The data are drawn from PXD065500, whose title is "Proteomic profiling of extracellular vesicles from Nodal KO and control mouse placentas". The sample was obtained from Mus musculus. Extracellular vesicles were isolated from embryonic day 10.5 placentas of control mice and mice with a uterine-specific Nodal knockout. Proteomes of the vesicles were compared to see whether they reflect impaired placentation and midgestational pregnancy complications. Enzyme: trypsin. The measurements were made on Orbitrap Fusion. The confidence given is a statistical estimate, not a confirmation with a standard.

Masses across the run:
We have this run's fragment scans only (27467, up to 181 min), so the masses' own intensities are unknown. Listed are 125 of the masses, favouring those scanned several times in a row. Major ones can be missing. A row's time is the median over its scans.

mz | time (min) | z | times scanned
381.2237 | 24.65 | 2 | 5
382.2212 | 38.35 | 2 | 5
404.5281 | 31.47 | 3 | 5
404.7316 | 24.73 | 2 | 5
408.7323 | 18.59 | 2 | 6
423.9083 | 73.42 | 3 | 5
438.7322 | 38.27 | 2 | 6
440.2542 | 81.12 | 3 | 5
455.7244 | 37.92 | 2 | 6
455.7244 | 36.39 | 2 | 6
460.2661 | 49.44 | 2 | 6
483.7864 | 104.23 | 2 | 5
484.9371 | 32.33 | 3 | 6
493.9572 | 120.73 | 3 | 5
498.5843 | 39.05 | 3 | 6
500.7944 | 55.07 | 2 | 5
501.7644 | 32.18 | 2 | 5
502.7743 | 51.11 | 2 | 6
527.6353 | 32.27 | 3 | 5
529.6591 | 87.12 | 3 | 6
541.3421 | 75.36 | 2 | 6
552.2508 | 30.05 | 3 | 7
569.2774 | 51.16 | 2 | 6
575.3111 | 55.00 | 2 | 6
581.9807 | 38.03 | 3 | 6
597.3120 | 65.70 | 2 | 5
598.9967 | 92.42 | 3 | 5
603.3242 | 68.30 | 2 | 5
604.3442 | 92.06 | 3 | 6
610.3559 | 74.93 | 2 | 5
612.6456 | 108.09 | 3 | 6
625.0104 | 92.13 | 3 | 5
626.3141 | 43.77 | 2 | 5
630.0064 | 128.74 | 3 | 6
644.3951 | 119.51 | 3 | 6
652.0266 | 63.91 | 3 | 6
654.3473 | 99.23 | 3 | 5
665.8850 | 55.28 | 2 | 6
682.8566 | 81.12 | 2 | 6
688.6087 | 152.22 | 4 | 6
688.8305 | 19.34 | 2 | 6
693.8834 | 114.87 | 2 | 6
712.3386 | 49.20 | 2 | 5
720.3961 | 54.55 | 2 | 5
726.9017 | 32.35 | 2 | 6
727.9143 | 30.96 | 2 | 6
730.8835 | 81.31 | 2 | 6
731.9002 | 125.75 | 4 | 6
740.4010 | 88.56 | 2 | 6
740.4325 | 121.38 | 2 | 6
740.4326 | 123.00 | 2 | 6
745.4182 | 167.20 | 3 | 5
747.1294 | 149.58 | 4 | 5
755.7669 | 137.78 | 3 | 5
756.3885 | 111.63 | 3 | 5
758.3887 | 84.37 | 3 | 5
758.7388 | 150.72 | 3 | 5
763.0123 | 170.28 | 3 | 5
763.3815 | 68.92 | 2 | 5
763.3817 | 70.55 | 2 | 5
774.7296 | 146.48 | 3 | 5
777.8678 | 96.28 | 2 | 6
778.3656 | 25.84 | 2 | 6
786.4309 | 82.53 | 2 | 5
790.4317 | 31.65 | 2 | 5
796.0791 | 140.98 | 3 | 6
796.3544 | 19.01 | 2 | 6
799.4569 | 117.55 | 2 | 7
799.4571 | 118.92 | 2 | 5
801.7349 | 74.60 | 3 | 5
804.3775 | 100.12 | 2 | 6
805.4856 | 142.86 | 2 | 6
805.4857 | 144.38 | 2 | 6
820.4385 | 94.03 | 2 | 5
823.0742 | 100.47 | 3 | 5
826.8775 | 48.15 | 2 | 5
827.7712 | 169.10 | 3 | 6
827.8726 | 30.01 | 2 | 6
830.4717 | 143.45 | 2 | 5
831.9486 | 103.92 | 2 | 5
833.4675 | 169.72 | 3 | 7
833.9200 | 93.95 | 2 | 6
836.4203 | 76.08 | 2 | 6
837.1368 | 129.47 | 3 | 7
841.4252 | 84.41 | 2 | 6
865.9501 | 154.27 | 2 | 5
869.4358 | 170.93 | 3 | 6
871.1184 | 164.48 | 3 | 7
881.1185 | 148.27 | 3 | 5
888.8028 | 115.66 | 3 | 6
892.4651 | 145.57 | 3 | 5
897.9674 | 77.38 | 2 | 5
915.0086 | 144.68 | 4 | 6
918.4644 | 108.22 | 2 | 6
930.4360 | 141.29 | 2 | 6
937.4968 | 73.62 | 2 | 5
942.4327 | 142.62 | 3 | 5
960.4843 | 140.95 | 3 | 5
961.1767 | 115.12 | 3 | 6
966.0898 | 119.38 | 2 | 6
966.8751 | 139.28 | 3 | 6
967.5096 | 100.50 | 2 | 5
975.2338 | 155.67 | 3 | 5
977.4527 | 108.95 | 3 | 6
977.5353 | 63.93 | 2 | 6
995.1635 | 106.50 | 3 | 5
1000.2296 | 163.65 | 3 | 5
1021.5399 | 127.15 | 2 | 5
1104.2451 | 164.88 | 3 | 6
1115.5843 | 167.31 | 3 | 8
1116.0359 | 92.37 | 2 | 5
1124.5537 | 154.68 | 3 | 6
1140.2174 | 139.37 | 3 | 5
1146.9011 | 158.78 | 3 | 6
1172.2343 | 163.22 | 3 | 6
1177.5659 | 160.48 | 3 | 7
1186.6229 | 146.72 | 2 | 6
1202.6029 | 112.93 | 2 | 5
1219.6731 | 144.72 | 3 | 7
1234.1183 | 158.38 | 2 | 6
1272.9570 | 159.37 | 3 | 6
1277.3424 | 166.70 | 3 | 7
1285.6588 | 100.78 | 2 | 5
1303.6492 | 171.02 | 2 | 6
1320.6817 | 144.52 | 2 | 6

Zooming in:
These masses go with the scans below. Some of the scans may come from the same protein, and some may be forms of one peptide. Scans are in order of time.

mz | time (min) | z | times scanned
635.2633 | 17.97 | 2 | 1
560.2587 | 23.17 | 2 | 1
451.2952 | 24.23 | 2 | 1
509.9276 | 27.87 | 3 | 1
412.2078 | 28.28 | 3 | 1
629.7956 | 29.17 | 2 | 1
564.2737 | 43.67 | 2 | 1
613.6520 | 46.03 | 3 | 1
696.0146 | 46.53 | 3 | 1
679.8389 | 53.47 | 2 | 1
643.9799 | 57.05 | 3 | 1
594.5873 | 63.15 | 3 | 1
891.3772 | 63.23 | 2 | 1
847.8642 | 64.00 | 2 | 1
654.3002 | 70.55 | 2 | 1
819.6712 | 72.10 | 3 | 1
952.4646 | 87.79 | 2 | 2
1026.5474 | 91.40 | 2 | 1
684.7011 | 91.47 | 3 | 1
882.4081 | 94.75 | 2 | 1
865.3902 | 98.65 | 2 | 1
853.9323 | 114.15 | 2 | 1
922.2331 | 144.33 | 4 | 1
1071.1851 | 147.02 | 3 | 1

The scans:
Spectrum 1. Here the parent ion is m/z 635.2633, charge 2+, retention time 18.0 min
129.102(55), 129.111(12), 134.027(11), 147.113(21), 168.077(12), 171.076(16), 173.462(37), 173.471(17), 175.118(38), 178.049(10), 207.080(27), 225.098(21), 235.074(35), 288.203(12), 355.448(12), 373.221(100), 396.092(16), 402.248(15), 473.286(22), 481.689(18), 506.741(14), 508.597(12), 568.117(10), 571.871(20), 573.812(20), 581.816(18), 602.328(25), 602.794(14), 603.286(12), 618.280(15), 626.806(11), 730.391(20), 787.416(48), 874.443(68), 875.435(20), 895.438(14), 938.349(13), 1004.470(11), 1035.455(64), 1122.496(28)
What each peak is:
- imm. R, 129.111
- b2-CH4SO, 171.076
- y1, 175.118
- a2, 207.080
- b2, 235.074
- y2, 288.203
- b3, 396.092
- y3, 402.248
- y4, 473.286
- y5, 602.328
- y6, 730.391
- y7, 787.416
- y8, 874.443
- y8 isotope, 875.435
- y9, 1035.455
- y10, 1122.496
Peptide matches:
1. M[+15.9949]SC[+58.0055]SGQEANLR 90%

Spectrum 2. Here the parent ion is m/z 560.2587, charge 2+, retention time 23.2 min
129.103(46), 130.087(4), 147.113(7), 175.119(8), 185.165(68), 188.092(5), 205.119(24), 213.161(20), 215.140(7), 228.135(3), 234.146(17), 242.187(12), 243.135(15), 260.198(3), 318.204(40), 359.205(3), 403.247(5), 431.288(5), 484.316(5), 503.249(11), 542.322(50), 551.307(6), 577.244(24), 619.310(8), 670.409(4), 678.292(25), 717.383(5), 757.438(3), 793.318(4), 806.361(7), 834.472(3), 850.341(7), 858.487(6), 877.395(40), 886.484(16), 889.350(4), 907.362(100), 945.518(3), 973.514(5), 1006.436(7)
What each peak is:
- y1, 175.119
- a2, 185.165
- b2, 213.161
- a3, 242.187
- y5, 577.244
- y6, 678.292
- y7, 793.318
- y8, 850.341
- y9-H2O, 889.350
- y9, 907.362
- y10, 1006.436
Peptide matches:
1. LVGGDTPC[+58.0055]SGR 90%

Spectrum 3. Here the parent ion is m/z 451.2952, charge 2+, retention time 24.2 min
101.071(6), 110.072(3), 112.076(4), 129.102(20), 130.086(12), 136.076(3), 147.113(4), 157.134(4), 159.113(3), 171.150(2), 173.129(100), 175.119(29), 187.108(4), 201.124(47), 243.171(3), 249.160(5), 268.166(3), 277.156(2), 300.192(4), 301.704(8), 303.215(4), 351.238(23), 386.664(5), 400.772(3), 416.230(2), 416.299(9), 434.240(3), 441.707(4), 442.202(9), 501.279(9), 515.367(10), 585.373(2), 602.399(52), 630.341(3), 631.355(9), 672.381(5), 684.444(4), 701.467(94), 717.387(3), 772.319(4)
What each peak is:
- VS-CO internal, 159.113
- a2, 173.129
- y1, 175.119
- VS internal, 187.108
- b2, 201.124
- b3, 300.192
- y5++, 301.704
- y2, 303.215
- y6++, 351.238
- y7++, 400.772
- y3, 416.299
- y4, 515.367
- y5-NH3, 585.373
- y5, 602.399
- y6-NH3, 684.444
- y6, 701.467
Peptide matches:
1. TVVSVLKR 99%

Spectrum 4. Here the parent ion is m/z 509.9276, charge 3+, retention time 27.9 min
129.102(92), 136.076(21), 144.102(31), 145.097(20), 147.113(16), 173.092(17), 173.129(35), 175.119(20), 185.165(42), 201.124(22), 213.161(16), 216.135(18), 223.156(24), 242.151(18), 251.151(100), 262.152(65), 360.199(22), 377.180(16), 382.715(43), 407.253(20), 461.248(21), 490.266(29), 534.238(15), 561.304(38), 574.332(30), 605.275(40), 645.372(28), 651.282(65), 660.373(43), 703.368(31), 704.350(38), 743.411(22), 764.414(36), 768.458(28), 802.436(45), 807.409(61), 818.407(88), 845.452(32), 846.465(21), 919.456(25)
What each peak is:
- y1, 175.119
- y2, 262.152
- y3, 377.180
- b7++, 382.715
- b3, 407.253
- y4, 490.266
- y5, 651.282
- b7, 764.414
Peptide matches:
1. LRHVGSNLC[+58.0055]LDSR 90%

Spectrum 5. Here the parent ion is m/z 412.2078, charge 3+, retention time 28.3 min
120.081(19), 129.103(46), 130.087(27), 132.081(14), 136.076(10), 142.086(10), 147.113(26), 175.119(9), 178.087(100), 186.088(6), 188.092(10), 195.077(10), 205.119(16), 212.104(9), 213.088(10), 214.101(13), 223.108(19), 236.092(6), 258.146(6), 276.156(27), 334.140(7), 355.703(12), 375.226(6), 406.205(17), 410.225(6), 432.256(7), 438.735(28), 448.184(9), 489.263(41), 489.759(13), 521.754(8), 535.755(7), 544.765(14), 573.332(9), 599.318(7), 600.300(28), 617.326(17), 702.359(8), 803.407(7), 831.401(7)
What each peak is:
- y1-H2O, 129.103
- y1-NH3, 130.087
- y1, 147.113
- y2-H2O, 258.146
- y2, 276.156
- p-H2O+++, 406.205
- y6++, 410.225
- y7++, 438.735
- y8++, 489.263
- y8++ isotope, 489.759
- b9-H2O++, 535.755
Peptide matches:
1. QETGLRLC[+58.0055]EK 90%

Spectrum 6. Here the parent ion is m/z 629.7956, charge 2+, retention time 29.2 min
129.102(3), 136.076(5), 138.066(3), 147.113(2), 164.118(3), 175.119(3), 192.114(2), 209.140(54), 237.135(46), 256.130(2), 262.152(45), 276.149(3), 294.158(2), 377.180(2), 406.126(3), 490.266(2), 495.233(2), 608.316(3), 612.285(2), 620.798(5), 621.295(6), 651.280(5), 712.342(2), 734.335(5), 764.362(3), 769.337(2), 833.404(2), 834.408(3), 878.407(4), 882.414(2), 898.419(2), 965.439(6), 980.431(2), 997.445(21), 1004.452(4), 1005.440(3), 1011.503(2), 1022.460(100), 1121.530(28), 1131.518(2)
Against scan 4, this peptide measures about 269.18 Da lighter. The peaks in common include that scan's y1, y2, y3, y4 and y5. Moved by the same mass: scan 4's b7 to 495.233 (b5 here).
What each peak is:
- y1, 175.119
- a2, 209.140
- b2, 237.135
- y2, 262.152
- b3-H2O, 276.149
- b3, 294.158
- y3, 377.180
- y4, 490.266
- b5, 495.233
- b6, 608.316
- p-H2O++, 620.798
- p-H2O++ isotope, 621.295
- y5, 651.280
- y6, 764.362
- b7, 769.337
- y7, 878.407
- b8, 882.414
- y8, 965.439
- b9, 997.445
- y9-H2O, 1004.452
- y9-NH3, 1005.440
- y9, 1022.460
- y10, 1121.530
Peptide matches:
1. HVGSNLC[+58.0055]LDSR 90%

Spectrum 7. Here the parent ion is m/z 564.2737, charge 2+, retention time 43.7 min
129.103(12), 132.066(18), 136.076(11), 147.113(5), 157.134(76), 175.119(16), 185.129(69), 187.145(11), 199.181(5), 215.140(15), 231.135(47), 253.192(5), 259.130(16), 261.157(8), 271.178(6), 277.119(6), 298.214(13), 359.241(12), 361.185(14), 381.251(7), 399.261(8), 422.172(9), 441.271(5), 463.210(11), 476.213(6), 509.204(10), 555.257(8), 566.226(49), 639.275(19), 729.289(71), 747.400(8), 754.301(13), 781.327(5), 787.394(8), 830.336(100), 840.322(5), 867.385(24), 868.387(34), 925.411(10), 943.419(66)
What each peak is:
- y1-H2O, 129.103
- imm. Y, 136.076
- y1, 147.113
- a2, 157.134
- b2, 185.129
- LT-CO internal, 187.145
- LT internal, 215.140
- y2, 261.157
- b3, 298.214
- b4-H2O, 381.251
- b4, 399.261
- y3, 422.172
- y8-H2O++, 463.210
- y4, 509.204
- y5, 566.226
- y6, 729.289
- y7, 830.336
- y8-H2O, 925.411
- y8, 943.419
Peptide matches:
1. ALLTYGSC[+58.0055]NK 90%

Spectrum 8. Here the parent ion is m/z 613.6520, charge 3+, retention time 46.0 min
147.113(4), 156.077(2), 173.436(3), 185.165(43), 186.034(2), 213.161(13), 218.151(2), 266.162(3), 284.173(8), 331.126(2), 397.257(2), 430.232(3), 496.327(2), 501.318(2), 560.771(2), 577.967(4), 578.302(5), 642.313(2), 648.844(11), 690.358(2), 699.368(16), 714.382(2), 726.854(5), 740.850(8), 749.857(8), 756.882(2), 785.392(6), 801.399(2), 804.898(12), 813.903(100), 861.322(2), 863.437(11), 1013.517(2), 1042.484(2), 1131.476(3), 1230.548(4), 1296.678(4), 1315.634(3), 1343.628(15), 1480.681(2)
What each peak is:
- y1, 147.113
- a2, 185.165
- b2, 213.161
- y2-H2O, 266.162
- y2, 284.173
- GGDT internal, 331.126
- y3, 397.257
- y4, 496.327
- y11++, 648.844
- y12-H2O++, 690.358
- y12++, 699.368
- y13++, 756.882
- y14++, 785.392
- y15-H2O++, 804.898
- y15++, 813.903
- y16++, 863.437
- y11, 1296.678
- a13, 1315.634
- b13, 1343.628
Peptide matches:
1. LVGGDTPC[+58.0055]SGRLEVLHK 90%

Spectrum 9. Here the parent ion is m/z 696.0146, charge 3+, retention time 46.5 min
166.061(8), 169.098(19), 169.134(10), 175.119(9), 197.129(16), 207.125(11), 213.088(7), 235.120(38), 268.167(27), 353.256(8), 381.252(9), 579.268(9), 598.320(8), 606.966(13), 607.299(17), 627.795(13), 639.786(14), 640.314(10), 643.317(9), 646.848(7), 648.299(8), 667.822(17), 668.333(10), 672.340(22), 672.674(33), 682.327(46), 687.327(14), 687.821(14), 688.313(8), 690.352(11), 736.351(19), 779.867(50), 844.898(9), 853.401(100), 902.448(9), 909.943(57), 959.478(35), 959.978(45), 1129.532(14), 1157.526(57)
What each peak is:
- b2, 169.098
- PV-CO internal, 169.134
- y1, 175.119
- PV internal, 197.129
- PH-CO internal, 207.125
- PH internal, 235.120
- b3, 268.167
- a4, 353.256
- b4, 381.252
- y15+++, 606.966
- y15+++ isotope, 607.299
- y11++, 667.822
- y11++ isotope, 668.333
- y17+++, 672.340
- y17+++ isotope, 672.674
- y12++, 736.351
- y13++, 779.867
- y14++, 853.401
- y15++, 909.943
- y16++, 959.478
- y16++ isotope, 959.978
Peptide matches:
1. APVIFSHSSAYSLC[+58.0055]PHRR 90%

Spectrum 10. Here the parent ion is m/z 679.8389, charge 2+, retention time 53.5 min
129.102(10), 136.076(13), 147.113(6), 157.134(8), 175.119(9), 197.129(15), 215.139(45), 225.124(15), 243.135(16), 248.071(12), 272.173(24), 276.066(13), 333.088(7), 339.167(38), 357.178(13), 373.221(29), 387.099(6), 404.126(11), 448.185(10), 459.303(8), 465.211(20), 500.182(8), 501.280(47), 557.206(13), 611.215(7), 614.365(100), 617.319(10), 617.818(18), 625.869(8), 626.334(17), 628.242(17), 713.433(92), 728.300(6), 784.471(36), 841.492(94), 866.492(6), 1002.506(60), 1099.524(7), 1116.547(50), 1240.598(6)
What each peak is:
- y1, 175.119
- a2, 215.139
- b2-H2O, 225.124
- b2, 243.135
- NC[+58.0055]-CO internal, 248.071
- y2, 272.173
- NC[+58.0055] internal, 276.066
- NC[+58.0055]G internal, 333.088
- b3-H2O, 339.167
- b3, 357.178
- y3, 373.221
- NC[+58.0055]GA internal, 404.126
- b4-H2O, 500.182
- y4, 501.280
- b5-H2O, 557.206
- y5, 614.365
- b6-H2O, 628.242
- y6, 713.433
- b7-NH3, 728.300
- y7, 784.471
- y8, 841.492
- y9, 1002.506
- y10-NH3, 1099.524
- y10, 1116.547
Peptide matches:
1. ELNC[+58.0055]GAVIQTPR 90%

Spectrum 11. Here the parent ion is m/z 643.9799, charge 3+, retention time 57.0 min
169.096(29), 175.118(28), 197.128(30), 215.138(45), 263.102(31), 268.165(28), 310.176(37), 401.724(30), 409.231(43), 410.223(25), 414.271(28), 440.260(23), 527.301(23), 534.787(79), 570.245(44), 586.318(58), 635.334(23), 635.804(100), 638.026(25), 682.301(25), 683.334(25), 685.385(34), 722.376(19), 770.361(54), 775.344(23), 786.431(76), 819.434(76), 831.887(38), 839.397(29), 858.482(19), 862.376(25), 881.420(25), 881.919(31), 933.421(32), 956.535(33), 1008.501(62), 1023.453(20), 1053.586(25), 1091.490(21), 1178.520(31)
Relative to scan 9, this peptide measures about 156.10 Da lighter. Recurring here: scan 9's b2, b3 and y1. Moved by the same mass, divided by the ion's charge: that scan's y14++ to 775.344 (y13++ here), y15++ to 831.887 (y14++ here), y16++ to 881.420 (y15++ here).
What each peak is:
- b2, 169.096
- y1, 175.118
- b3, 268.165
- y3, 409.231
- y4, 570.245
- y5, 683.334
- y6, 770.361
- y13++, 775.344
- y14++, 831.887
- y15++, 881.420
- y15++ isotope, 881.919
- y7, 933.421
- y9, 1091.490
- y10, 1178.520
Peptide matches:
1. APVIFSHSSAYSLC[+58.0055]PHR 90%

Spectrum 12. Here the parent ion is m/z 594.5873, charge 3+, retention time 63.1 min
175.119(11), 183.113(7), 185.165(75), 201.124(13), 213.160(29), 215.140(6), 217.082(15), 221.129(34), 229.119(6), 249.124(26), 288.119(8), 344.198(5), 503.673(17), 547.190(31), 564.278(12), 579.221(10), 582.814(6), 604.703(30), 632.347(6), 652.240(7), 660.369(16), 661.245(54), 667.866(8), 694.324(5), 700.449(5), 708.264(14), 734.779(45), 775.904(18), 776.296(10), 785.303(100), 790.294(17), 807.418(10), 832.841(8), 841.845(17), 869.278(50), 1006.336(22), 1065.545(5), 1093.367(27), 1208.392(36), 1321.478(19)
What each peak is:
- y1, 175.119
- a2, 185.165
- LD-CO internal, 201.124
- b2, 213.160
- LT internal, 215.140
- TF-CO internal, 221.129
- LD internal, 229.119
- TF internal, 249.124
- y7++, 503.673
- y8++, 547.190
- y4, 579.221
- y9++, 604.703
- y10-H2O++, 652.240
- y10++, 661.245
- y5, 708.264
- y11++, 734.779
- y12-H2O++, 776.296
- y12++, 785.303
- y13-H2O++, 832.841
- y13++, 841.845
- y6, 869.278
- y7, 1006.336
- y8, 1093.367
- y9, 1208.392
- y10, 1321.478
Peptide matches:
1. VLTFLDSHC[+58.0055]EC[+58.0055]NER 90%

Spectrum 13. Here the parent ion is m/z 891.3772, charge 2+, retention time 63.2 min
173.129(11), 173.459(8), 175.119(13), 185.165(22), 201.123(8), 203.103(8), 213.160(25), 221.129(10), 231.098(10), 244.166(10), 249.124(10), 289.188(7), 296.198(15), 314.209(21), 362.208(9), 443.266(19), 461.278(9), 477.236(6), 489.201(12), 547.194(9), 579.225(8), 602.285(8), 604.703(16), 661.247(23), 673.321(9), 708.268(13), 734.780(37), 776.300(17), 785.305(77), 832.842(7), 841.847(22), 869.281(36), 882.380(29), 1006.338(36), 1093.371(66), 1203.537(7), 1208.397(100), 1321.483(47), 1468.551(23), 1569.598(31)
The same neutral mass as scan 12, at another charge and at about the same time. The peaks in common include that scan's y8++, y9, y9++, y10, y10++, y11++, y12++ and y13++.
What each peak is:
- y1, 175.119
- a2, 185.165
- b2, 213.160
- TF-CO internal, 221.129
- TF internal, 249.124
- b3-H2O, 296.198
- b3, 314.209
- LTF internal, 362.208
- b4-H2O, 443.266
- b4, 461.278
- TFLD internal, 477.236
- y8++, 547.194
- y4, 579.225
- y9++, 604.703
- y10++, 661.247
- y5, 708.268
- y11++, 734.780
- y12-H2O++, 776.300
- y12++, 785.305
- y13-H2O++, 832.842
- y13++, 841.847
- y6, 869.281
- p-H2O++, 882.380
- y7, 1006.338
- y8, 1093.371
- b10, 1203.537
- y9, 1208.397
- y10, 1321.483
- y11, 1468.551
- y12, 1569.598
Peptide matches:
1. VLTFLDSHC[+58.0055]EC[+58.0055]NER 90%

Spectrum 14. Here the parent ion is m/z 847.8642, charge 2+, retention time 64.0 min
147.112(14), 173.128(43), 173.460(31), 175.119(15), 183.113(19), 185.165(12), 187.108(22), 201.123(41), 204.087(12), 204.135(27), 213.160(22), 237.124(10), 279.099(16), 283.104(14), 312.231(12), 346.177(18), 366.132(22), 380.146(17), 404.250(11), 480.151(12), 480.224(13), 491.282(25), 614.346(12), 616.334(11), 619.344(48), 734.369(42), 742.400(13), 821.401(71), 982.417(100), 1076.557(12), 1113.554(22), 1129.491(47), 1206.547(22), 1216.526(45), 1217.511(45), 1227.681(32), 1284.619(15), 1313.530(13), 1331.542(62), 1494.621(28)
What each peak is:
- y1, 147.112
- a2, 173.128
- b2-H2O, 183.113
- y2-NH3, 187.108
- b2, 201.123
- y2, 204.135
- YD internal, 279.099
- b3-H2O, 346.177
- YDS internal, 366.132
- TYD internal, 380.146
- y4, 404.250
- y5, 491.282
- y7, 619.344
- y8, 734.369
- y9, 821.401
- y10, 982.417
- y11, 1129.491
- y12, 1216.526
- y12 isotope, 1217.511
- y13-H2O, 1313.530
- y13, 1331.542
- y14, 1494.621
Peptide matches:
1. VTYDSFC[+58.0055]SN[+0.9840]GASSIGK 90%

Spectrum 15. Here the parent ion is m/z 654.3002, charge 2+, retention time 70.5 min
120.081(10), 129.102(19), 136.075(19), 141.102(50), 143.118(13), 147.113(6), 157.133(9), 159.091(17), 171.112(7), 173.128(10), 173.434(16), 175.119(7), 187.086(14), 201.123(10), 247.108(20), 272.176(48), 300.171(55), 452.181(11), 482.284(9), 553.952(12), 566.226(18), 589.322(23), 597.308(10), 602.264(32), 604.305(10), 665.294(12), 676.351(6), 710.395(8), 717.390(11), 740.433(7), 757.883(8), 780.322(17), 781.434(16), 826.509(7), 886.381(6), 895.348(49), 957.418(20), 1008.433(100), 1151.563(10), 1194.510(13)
What each peak is:
- y1-H2O, 129.102
- y1, 147.113
- imm. W, 159.091
- a2, 272.176
- b2, 300.171
- y4, 452.181
- y5, 566.226
- y6, 665.294
- y7, 780.322
- y8, 895.348
- y9, 1008.433
- y10, 1194.510
Peptide matches:
1. IWLDDVNC[+58.0055]SGK 90%

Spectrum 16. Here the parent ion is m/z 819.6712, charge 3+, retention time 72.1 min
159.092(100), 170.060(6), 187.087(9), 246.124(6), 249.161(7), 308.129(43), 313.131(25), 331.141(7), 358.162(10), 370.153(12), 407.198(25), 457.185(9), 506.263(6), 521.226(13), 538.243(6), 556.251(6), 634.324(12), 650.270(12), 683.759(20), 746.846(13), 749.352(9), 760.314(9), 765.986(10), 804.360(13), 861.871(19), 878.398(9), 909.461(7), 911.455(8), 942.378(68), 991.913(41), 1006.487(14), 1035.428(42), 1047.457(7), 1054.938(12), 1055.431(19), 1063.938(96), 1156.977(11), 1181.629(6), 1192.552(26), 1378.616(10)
What each peak is:
- imm. W, 159.092
- y2, 308.129
- b3-H2O, 313.131
- b3, 331.141
- b4-H2O, 370.153
- y3, 407.198
- b5-H2O, 457.185
- y4, 506.263
- b6-H2O, 556.251
- y5, 634.324
- y12++, 746.846
- y6, 749.352
- y13++, 804.360
- y14++, 861.871
- y7, 878.398
- y15++, 942.378
- y16++, 991.913
- y8, 1006.487
- y17++, 1035.428
- y18-H2O++, 1054.938
- y18-NH3++, 1055.431
- y18++, 1063.938
- y19++, 1156.977
- y10, 1192.552
Peptide matches:
1. GSWGSVC[+58.0055]DDNWGEKEDQVVC[+58.0055]K 90%

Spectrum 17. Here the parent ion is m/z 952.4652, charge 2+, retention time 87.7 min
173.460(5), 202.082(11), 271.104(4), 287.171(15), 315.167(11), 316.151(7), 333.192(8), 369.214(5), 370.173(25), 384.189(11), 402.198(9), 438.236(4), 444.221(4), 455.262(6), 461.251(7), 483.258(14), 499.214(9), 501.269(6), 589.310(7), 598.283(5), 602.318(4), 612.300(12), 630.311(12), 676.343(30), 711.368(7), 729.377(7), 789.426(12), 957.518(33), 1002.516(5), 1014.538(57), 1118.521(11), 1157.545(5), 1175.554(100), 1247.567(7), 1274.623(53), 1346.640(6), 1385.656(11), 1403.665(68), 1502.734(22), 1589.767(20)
What each peak is:
- b3, 202.082
- a4, 287.171
- b4, 315.167
- SVE internal, 316.151
- y2, 333.192
- PALS internal, 369.214
- b5-H2O, 384.189
- b5, 402.198
- y3-NH3, 444.221
- y3, 461.251
- b6-H2O, 483.258
- b6, 501.269
- y4, 589.310
- a7, 602.318
- b7-H2O, 612.300
- b7, 630.311
- y5, 676.343
- b8-H2O, 711.368
- b8, 729.377
- y6, 789.426
- y8, 957.518
- y9, 1014.538
- y10-H2O, 1157.545
- y10, 1175.554
- y11, 1274.623
- y12-H2O, 1385.656
- y12, 1403.665
- y13, 1502.734
- y14, 1589.767
Peptide matches:
1. SGGLSVEVC[+58.0055]GPALSQQWK 90%

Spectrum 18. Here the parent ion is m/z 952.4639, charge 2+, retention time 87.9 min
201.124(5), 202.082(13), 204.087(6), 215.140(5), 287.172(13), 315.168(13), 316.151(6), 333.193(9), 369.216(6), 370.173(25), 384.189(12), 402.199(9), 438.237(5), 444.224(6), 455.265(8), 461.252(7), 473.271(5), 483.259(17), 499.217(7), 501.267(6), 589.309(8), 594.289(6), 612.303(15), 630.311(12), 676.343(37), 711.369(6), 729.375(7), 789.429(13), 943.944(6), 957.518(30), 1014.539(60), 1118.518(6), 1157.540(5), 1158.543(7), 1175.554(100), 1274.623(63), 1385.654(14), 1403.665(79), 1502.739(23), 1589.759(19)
Same precursor as scan 17 and at about the same time. The peaks in common include scan 17's y6, y8, y9, y10, y11, y12, y13 and y14.
What each peak is:
- LS internal, 201.124
- b3, 202.082
- a4, 287.172
- b4, 315.168
- SVE internal, 316.151
- y2, 333.193
- PALS internal, 369.216
- b5-H2O, 384.189
- b5, 402.199
- y3-NH3, 444.224
- y3, 461.252
- a6, 473.271
- b6-H2O, 483.259
- b6, 501.267
- y4, 589.309
- b7-H2O, 612.303
- b7, 630.311
- y5, 676.343
- b8-H2O, 711.369
- b8, 729.375
- y6, 789.429
- y8, 957.518
- y9, 1014.539
- y10-H2O, 1157.540
- y10-H2O isotope, 1158.543
- y10, 1175.554
- y11, 1274.623
- y12-H2O, 1385.654
- y12, 1403.665
- y13, 1502.739
- y14, 1589.759
Peptide matches:
1. SGGLSVEVC[+58.0055]GPALSQQWK 90%

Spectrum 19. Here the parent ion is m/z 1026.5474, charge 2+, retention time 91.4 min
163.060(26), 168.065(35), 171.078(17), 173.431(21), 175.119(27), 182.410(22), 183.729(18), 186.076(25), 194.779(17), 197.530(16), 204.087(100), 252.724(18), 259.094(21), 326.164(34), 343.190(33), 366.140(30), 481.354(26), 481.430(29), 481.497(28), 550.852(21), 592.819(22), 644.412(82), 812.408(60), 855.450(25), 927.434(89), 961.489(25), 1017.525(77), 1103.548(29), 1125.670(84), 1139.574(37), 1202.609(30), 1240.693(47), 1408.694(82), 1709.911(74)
What each peak is:
- y1, 175.119
- b2-NH3, 326.164
- b2, 343.190
- y6, 644.412
- b7, 812.408
- y17++, 855.450
- b8, 927.434
- y11, 1125.670
- b10, 1139.574
- y12, 1240.693
- b13, 1408.694
- y17, 1709.911
Peptide matches:
1. WRPVASDDIVPGDIVSIGR 90%

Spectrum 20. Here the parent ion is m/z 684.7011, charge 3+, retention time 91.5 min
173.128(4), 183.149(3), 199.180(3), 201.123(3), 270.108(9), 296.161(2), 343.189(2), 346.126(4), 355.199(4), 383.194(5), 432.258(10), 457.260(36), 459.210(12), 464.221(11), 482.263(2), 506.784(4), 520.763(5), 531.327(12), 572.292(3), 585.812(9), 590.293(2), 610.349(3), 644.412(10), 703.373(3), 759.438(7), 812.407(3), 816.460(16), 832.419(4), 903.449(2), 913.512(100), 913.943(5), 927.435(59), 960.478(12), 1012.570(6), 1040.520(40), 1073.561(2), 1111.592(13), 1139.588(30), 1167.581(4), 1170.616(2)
The same neutral mass as scan 19, in a different charge state and at about the same time. Recurring here: scan 19's b2, b7, b8, b10 and y6.
What each peak is:
- SI-CO internal, 173.128
- SI internal, 201.123
- PGD internal, 270.108
- b2, 343.189
- PVAS internal, 355.199
- PGDI internal, 383.194
- y4, 432.258
- y9++, 457.260
- b8++, 464.221
- PGDIV internal, 482.263
- b9++, 520.763
- y5, 531.327
- b5, 610.349
- y6, 644.412
- y7, 759.438
- b7, 812.407
- y8, 816.460
- y9, 913.512
- b8, 927.435
- b9, 1040.520
- a10, 1111.592
- b10, 1139.588
Peptide matches:
1. WRPVASDDIVPGDIVSIGR 99%

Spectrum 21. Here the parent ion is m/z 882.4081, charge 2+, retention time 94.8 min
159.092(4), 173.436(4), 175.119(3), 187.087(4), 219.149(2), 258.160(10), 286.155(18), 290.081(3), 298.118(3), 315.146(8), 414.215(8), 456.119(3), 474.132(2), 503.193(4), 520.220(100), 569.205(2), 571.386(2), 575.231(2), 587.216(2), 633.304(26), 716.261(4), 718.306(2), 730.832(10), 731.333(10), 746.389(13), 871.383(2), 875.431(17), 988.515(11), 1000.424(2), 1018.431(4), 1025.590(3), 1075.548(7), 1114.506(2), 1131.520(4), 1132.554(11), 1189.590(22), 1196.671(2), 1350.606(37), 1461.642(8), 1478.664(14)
What each peak is:
- imm. W, 159.092
- y1, 175.119
- a2, 258.160
- b2, 286.155
- QC[+58.0055] internal, 290.081
- WQ internal, 315.146
- b3, 414.215
- y4-NH3, 503.193
- y4, 520.220
- b4, 575.231
- y5, 633.304
- y13-H2O++, 730.832
- y13-H2O++ isotope, 731.333
- y6, 746.389
- b8-H2O, 871.383
- y7, 875.431
- y8, 988.515
- b9-H2O, 1000.424
- b9, 1018.431
- y9, 1075.548
- b10, 1131.520
- y11, 1189.590
- y12, 1350.606
- y13-NH3, 1461.642
- y13, 1478.664
Peptide matches:
1. VWQC[+58.0055]GGSLEIIPC[+58.0055]SR 90%

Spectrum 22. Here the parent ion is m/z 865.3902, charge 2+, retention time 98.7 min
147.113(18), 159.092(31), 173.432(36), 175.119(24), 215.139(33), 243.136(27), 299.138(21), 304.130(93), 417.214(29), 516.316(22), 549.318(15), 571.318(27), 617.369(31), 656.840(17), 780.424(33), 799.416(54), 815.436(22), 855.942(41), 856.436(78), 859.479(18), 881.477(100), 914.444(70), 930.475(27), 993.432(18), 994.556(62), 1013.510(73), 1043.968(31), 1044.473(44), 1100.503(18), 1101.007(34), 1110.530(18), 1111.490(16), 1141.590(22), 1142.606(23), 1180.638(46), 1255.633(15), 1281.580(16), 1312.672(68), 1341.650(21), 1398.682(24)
What each peak is:
- y1, 147.113
- imm. W, 159.092
- y4, 516.316
- y5, 617.369
- y6, 780.424
- y7, 881.477
- y8, 994.556
- y9, 1180.638
- y10, 1341.650
- y11, 1398.682
Peptide matches:
1. DSEGC[+58.0055]WITYTLQQK 90%

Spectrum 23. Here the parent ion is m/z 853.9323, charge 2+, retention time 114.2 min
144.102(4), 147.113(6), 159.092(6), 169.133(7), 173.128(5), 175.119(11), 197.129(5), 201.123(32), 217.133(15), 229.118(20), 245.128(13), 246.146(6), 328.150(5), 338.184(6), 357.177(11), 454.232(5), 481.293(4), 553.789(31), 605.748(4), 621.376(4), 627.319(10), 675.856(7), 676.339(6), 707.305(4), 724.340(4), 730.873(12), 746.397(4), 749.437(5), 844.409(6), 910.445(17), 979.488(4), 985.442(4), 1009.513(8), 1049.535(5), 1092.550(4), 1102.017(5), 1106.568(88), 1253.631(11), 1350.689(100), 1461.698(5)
What each peak is:
- PV-CO internal, 169.133
- y1, 175.119
- PV internal, 197.129
- a2, 201.123
- PF-CO internal, 217.133
- b2, 229.118
- PF internal, 245.128
- y2, 338.184
- b3, 357.177
- b4, 454.232
- y9++, 553.789
- y5, 621.376
- y10++, 627.319
- y11++, 675.856
- y6, 749.437
- y7, 910.445
- y8, 1009.513
- y9, 1106.568
- y10, 1253.631
- y11, 1350.689
- y12-NH3, 1461.698
Peptide matches:
1. DLQPFPVC[+58.0055]QALVYR 45%
2. DLQPFPVC[+58.0055]QAIVYR 45%
Leucine and isoleucine cannot be told apart here.

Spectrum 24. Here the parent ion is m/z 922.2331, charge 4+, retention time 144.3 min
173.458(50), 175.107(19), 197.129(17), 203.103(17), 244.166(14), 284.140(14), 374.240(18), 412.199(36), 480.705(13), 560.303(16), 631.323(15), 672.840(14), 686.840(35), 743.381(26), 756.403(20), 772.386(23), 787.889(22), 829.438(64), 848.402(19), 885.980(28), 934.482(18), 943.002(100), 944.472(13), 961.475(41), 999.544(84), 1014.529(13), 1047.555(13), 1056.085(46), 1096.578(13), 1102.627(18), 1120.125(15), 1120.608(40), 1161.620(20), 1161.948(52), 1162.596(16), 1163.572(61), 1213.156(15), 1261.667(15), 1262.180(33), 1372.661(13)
What each peak is:
- a2, 175.107
- PV internal, 197.129
- b2, 203.103
- PW internal, 284.140
- y3, 374.240
- PWQ internal, 412.199
- y5, 560.303
- y7, 772.386
- b14++, 787.889
- y14++, 829.438
- y15++, 885.980
- y16-NH3++, 934.482
- y16++, 943.002
- y17++, 999.544
- b18++, 1014.529
- y18++, 1056.085
- y19++, 1120.125
- y19++ isotope, 1120.608
- y30+++, 1161.620
- y30+++ isotope, 1161.948
- b11, 1163.572
- y20++, 1213.156
Peptide matches:
1. TTPVIDGHNDLPWQLLNLFNNQLLRPDADLNK at M+1 85%

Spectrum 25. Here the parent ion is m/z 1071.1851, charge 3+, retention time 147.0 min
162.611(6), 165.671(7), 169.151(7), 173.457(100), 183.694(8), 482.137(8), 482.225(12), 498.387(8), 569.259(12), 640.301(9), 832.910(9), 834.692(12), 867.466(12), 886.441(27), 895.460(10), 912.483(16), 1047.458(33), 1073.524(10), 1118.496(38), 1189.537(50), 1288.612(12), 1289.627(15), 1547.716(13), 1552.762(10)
What each peak is:
- PEGGLD internal, 569.259
- y7, 886.441
- b9-NH3, 895.460
- b9, 912.483
- y8, 1047.458
- y9, 1118.496
- y10, 1189.537
- y11, 1288.612
- y11 isotope, 1289.627
- y13, 1547.716
Peptide matches:
1. QLISGNLDAPEGGLDAIMQVAAC[+58.0055]PEEIGWR 60%

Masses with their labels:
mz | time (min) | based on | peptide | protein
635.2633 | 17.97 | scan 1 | M[+15.9949]SC[+58.0055]SGQEANLR | Cd5l
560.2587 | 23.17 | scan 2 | LVGGDTPC[+58.0055]SGR | Cd5l
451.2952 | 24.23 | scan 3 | TVVSVLKR | Galnt2
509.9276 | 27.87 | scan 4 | LRHVGSNLC[+58.0055]LDSR | Galnt2
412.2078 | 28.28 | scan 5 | QETGLRLC[+58.0055]EK | Arpc3
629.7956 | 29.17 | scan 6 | HVGSNLC[+58.0055]LDSR | Galnt2
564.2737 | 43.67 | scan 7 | ALLTYGSC[+58.0055]NK | Cd5l
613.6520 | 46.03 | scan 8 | LVGGDTPC[+58.0055]SGRLEVLHK | Cd5l
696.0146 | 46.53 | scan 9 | APVIFSHSSAYSLC[+58.0055]PHRR | Dpep1
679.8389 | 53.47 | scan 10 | ELNC[+58.0055]GAVIQTPR | Cd5l
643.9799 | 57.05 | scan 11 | APVIFSHSSAYSLC[+58.0055]PHR | Dpep1
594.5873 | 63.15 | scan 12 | VLTFLDSHC[+58.0055]EC[+58.0055]NER | Galnt2
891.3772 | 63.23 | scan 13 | VLTFLDSHC[+58.0055]EC[+58.0055]NER | Galnt2
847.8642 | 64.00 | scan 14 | VTYDSFC[+58.0055]SN[+0.9840]GASSIGK | Itgb2
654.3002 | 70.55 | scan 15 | IWLDDVNC[+58.0055]SGK | Cd5l
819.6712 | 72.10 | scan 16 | GSWGSVC[+58.0055]DDNWGEKEDQVVC[+58.0055]K | Cd5l
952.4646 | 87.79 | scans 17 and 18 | SGGLSVEVC[+58.0055]GPALSQQWK | Galnt2
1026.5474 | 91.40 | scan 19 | WRPVASDDIVPGDIVSIGR | Atp13a1
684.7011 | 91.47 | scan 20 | WRPVASDDIVPGDIVSIGR | Atp13a1
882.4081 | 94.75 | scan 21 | VWQC[+58.0055]GGSLEIIPC[+58.0055]SR | Galnt2
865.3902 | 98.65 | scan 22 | DSEGC[+58.0055]WITYTLQQK | Itgb2
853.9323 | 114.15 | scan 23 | DLQPFPVC[+58.0055]QALVYR (I or L uncertain) | Bop1
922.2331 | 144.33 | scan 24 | TTPVIDGHNDLPWQLLNLFNNQLLRPDADLNK at M+1 | Dpep1
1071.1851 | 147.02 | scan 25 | QLISGNLDAPEGGLDAIMQVAAC[+58.0055]PEEIGWR (uncertain) | Itgb2, if the peptide is right

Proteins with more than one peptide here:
- Scans 1, 2, 7, 8, 10, 15 and 16: 7 peptides of CD5 antigen-like (Cd5l, Q9QWK4). These scans cover residues 67-78, 187-196, 209-219, 248-285 and 310-320 of its 352 residues.
- Scans 3, 4, 6, 12, 13, 17, 18 and 21: 6 peptides of Polypeptide N-acetylgalactosaminyltransferase 2 (Galnt2, Q6PB93). These scans cover residues 154-161, 218-231, 341-355, 530-542 and 546-563 of its 570 residues.
- Scans 9, 11 and 24: 3 peptides of Dipeptidase 1 (Dpep1, P31428). These scans cover residues 29-60 and 229-246 of its 410 residues.
- Scans 14 and 22: 2 peptides of Integrin beta-2 (Itgb2, P11835). These scans cover residues 381-396 and 668-681 of its 771 residues. Scan 25 may belong here too.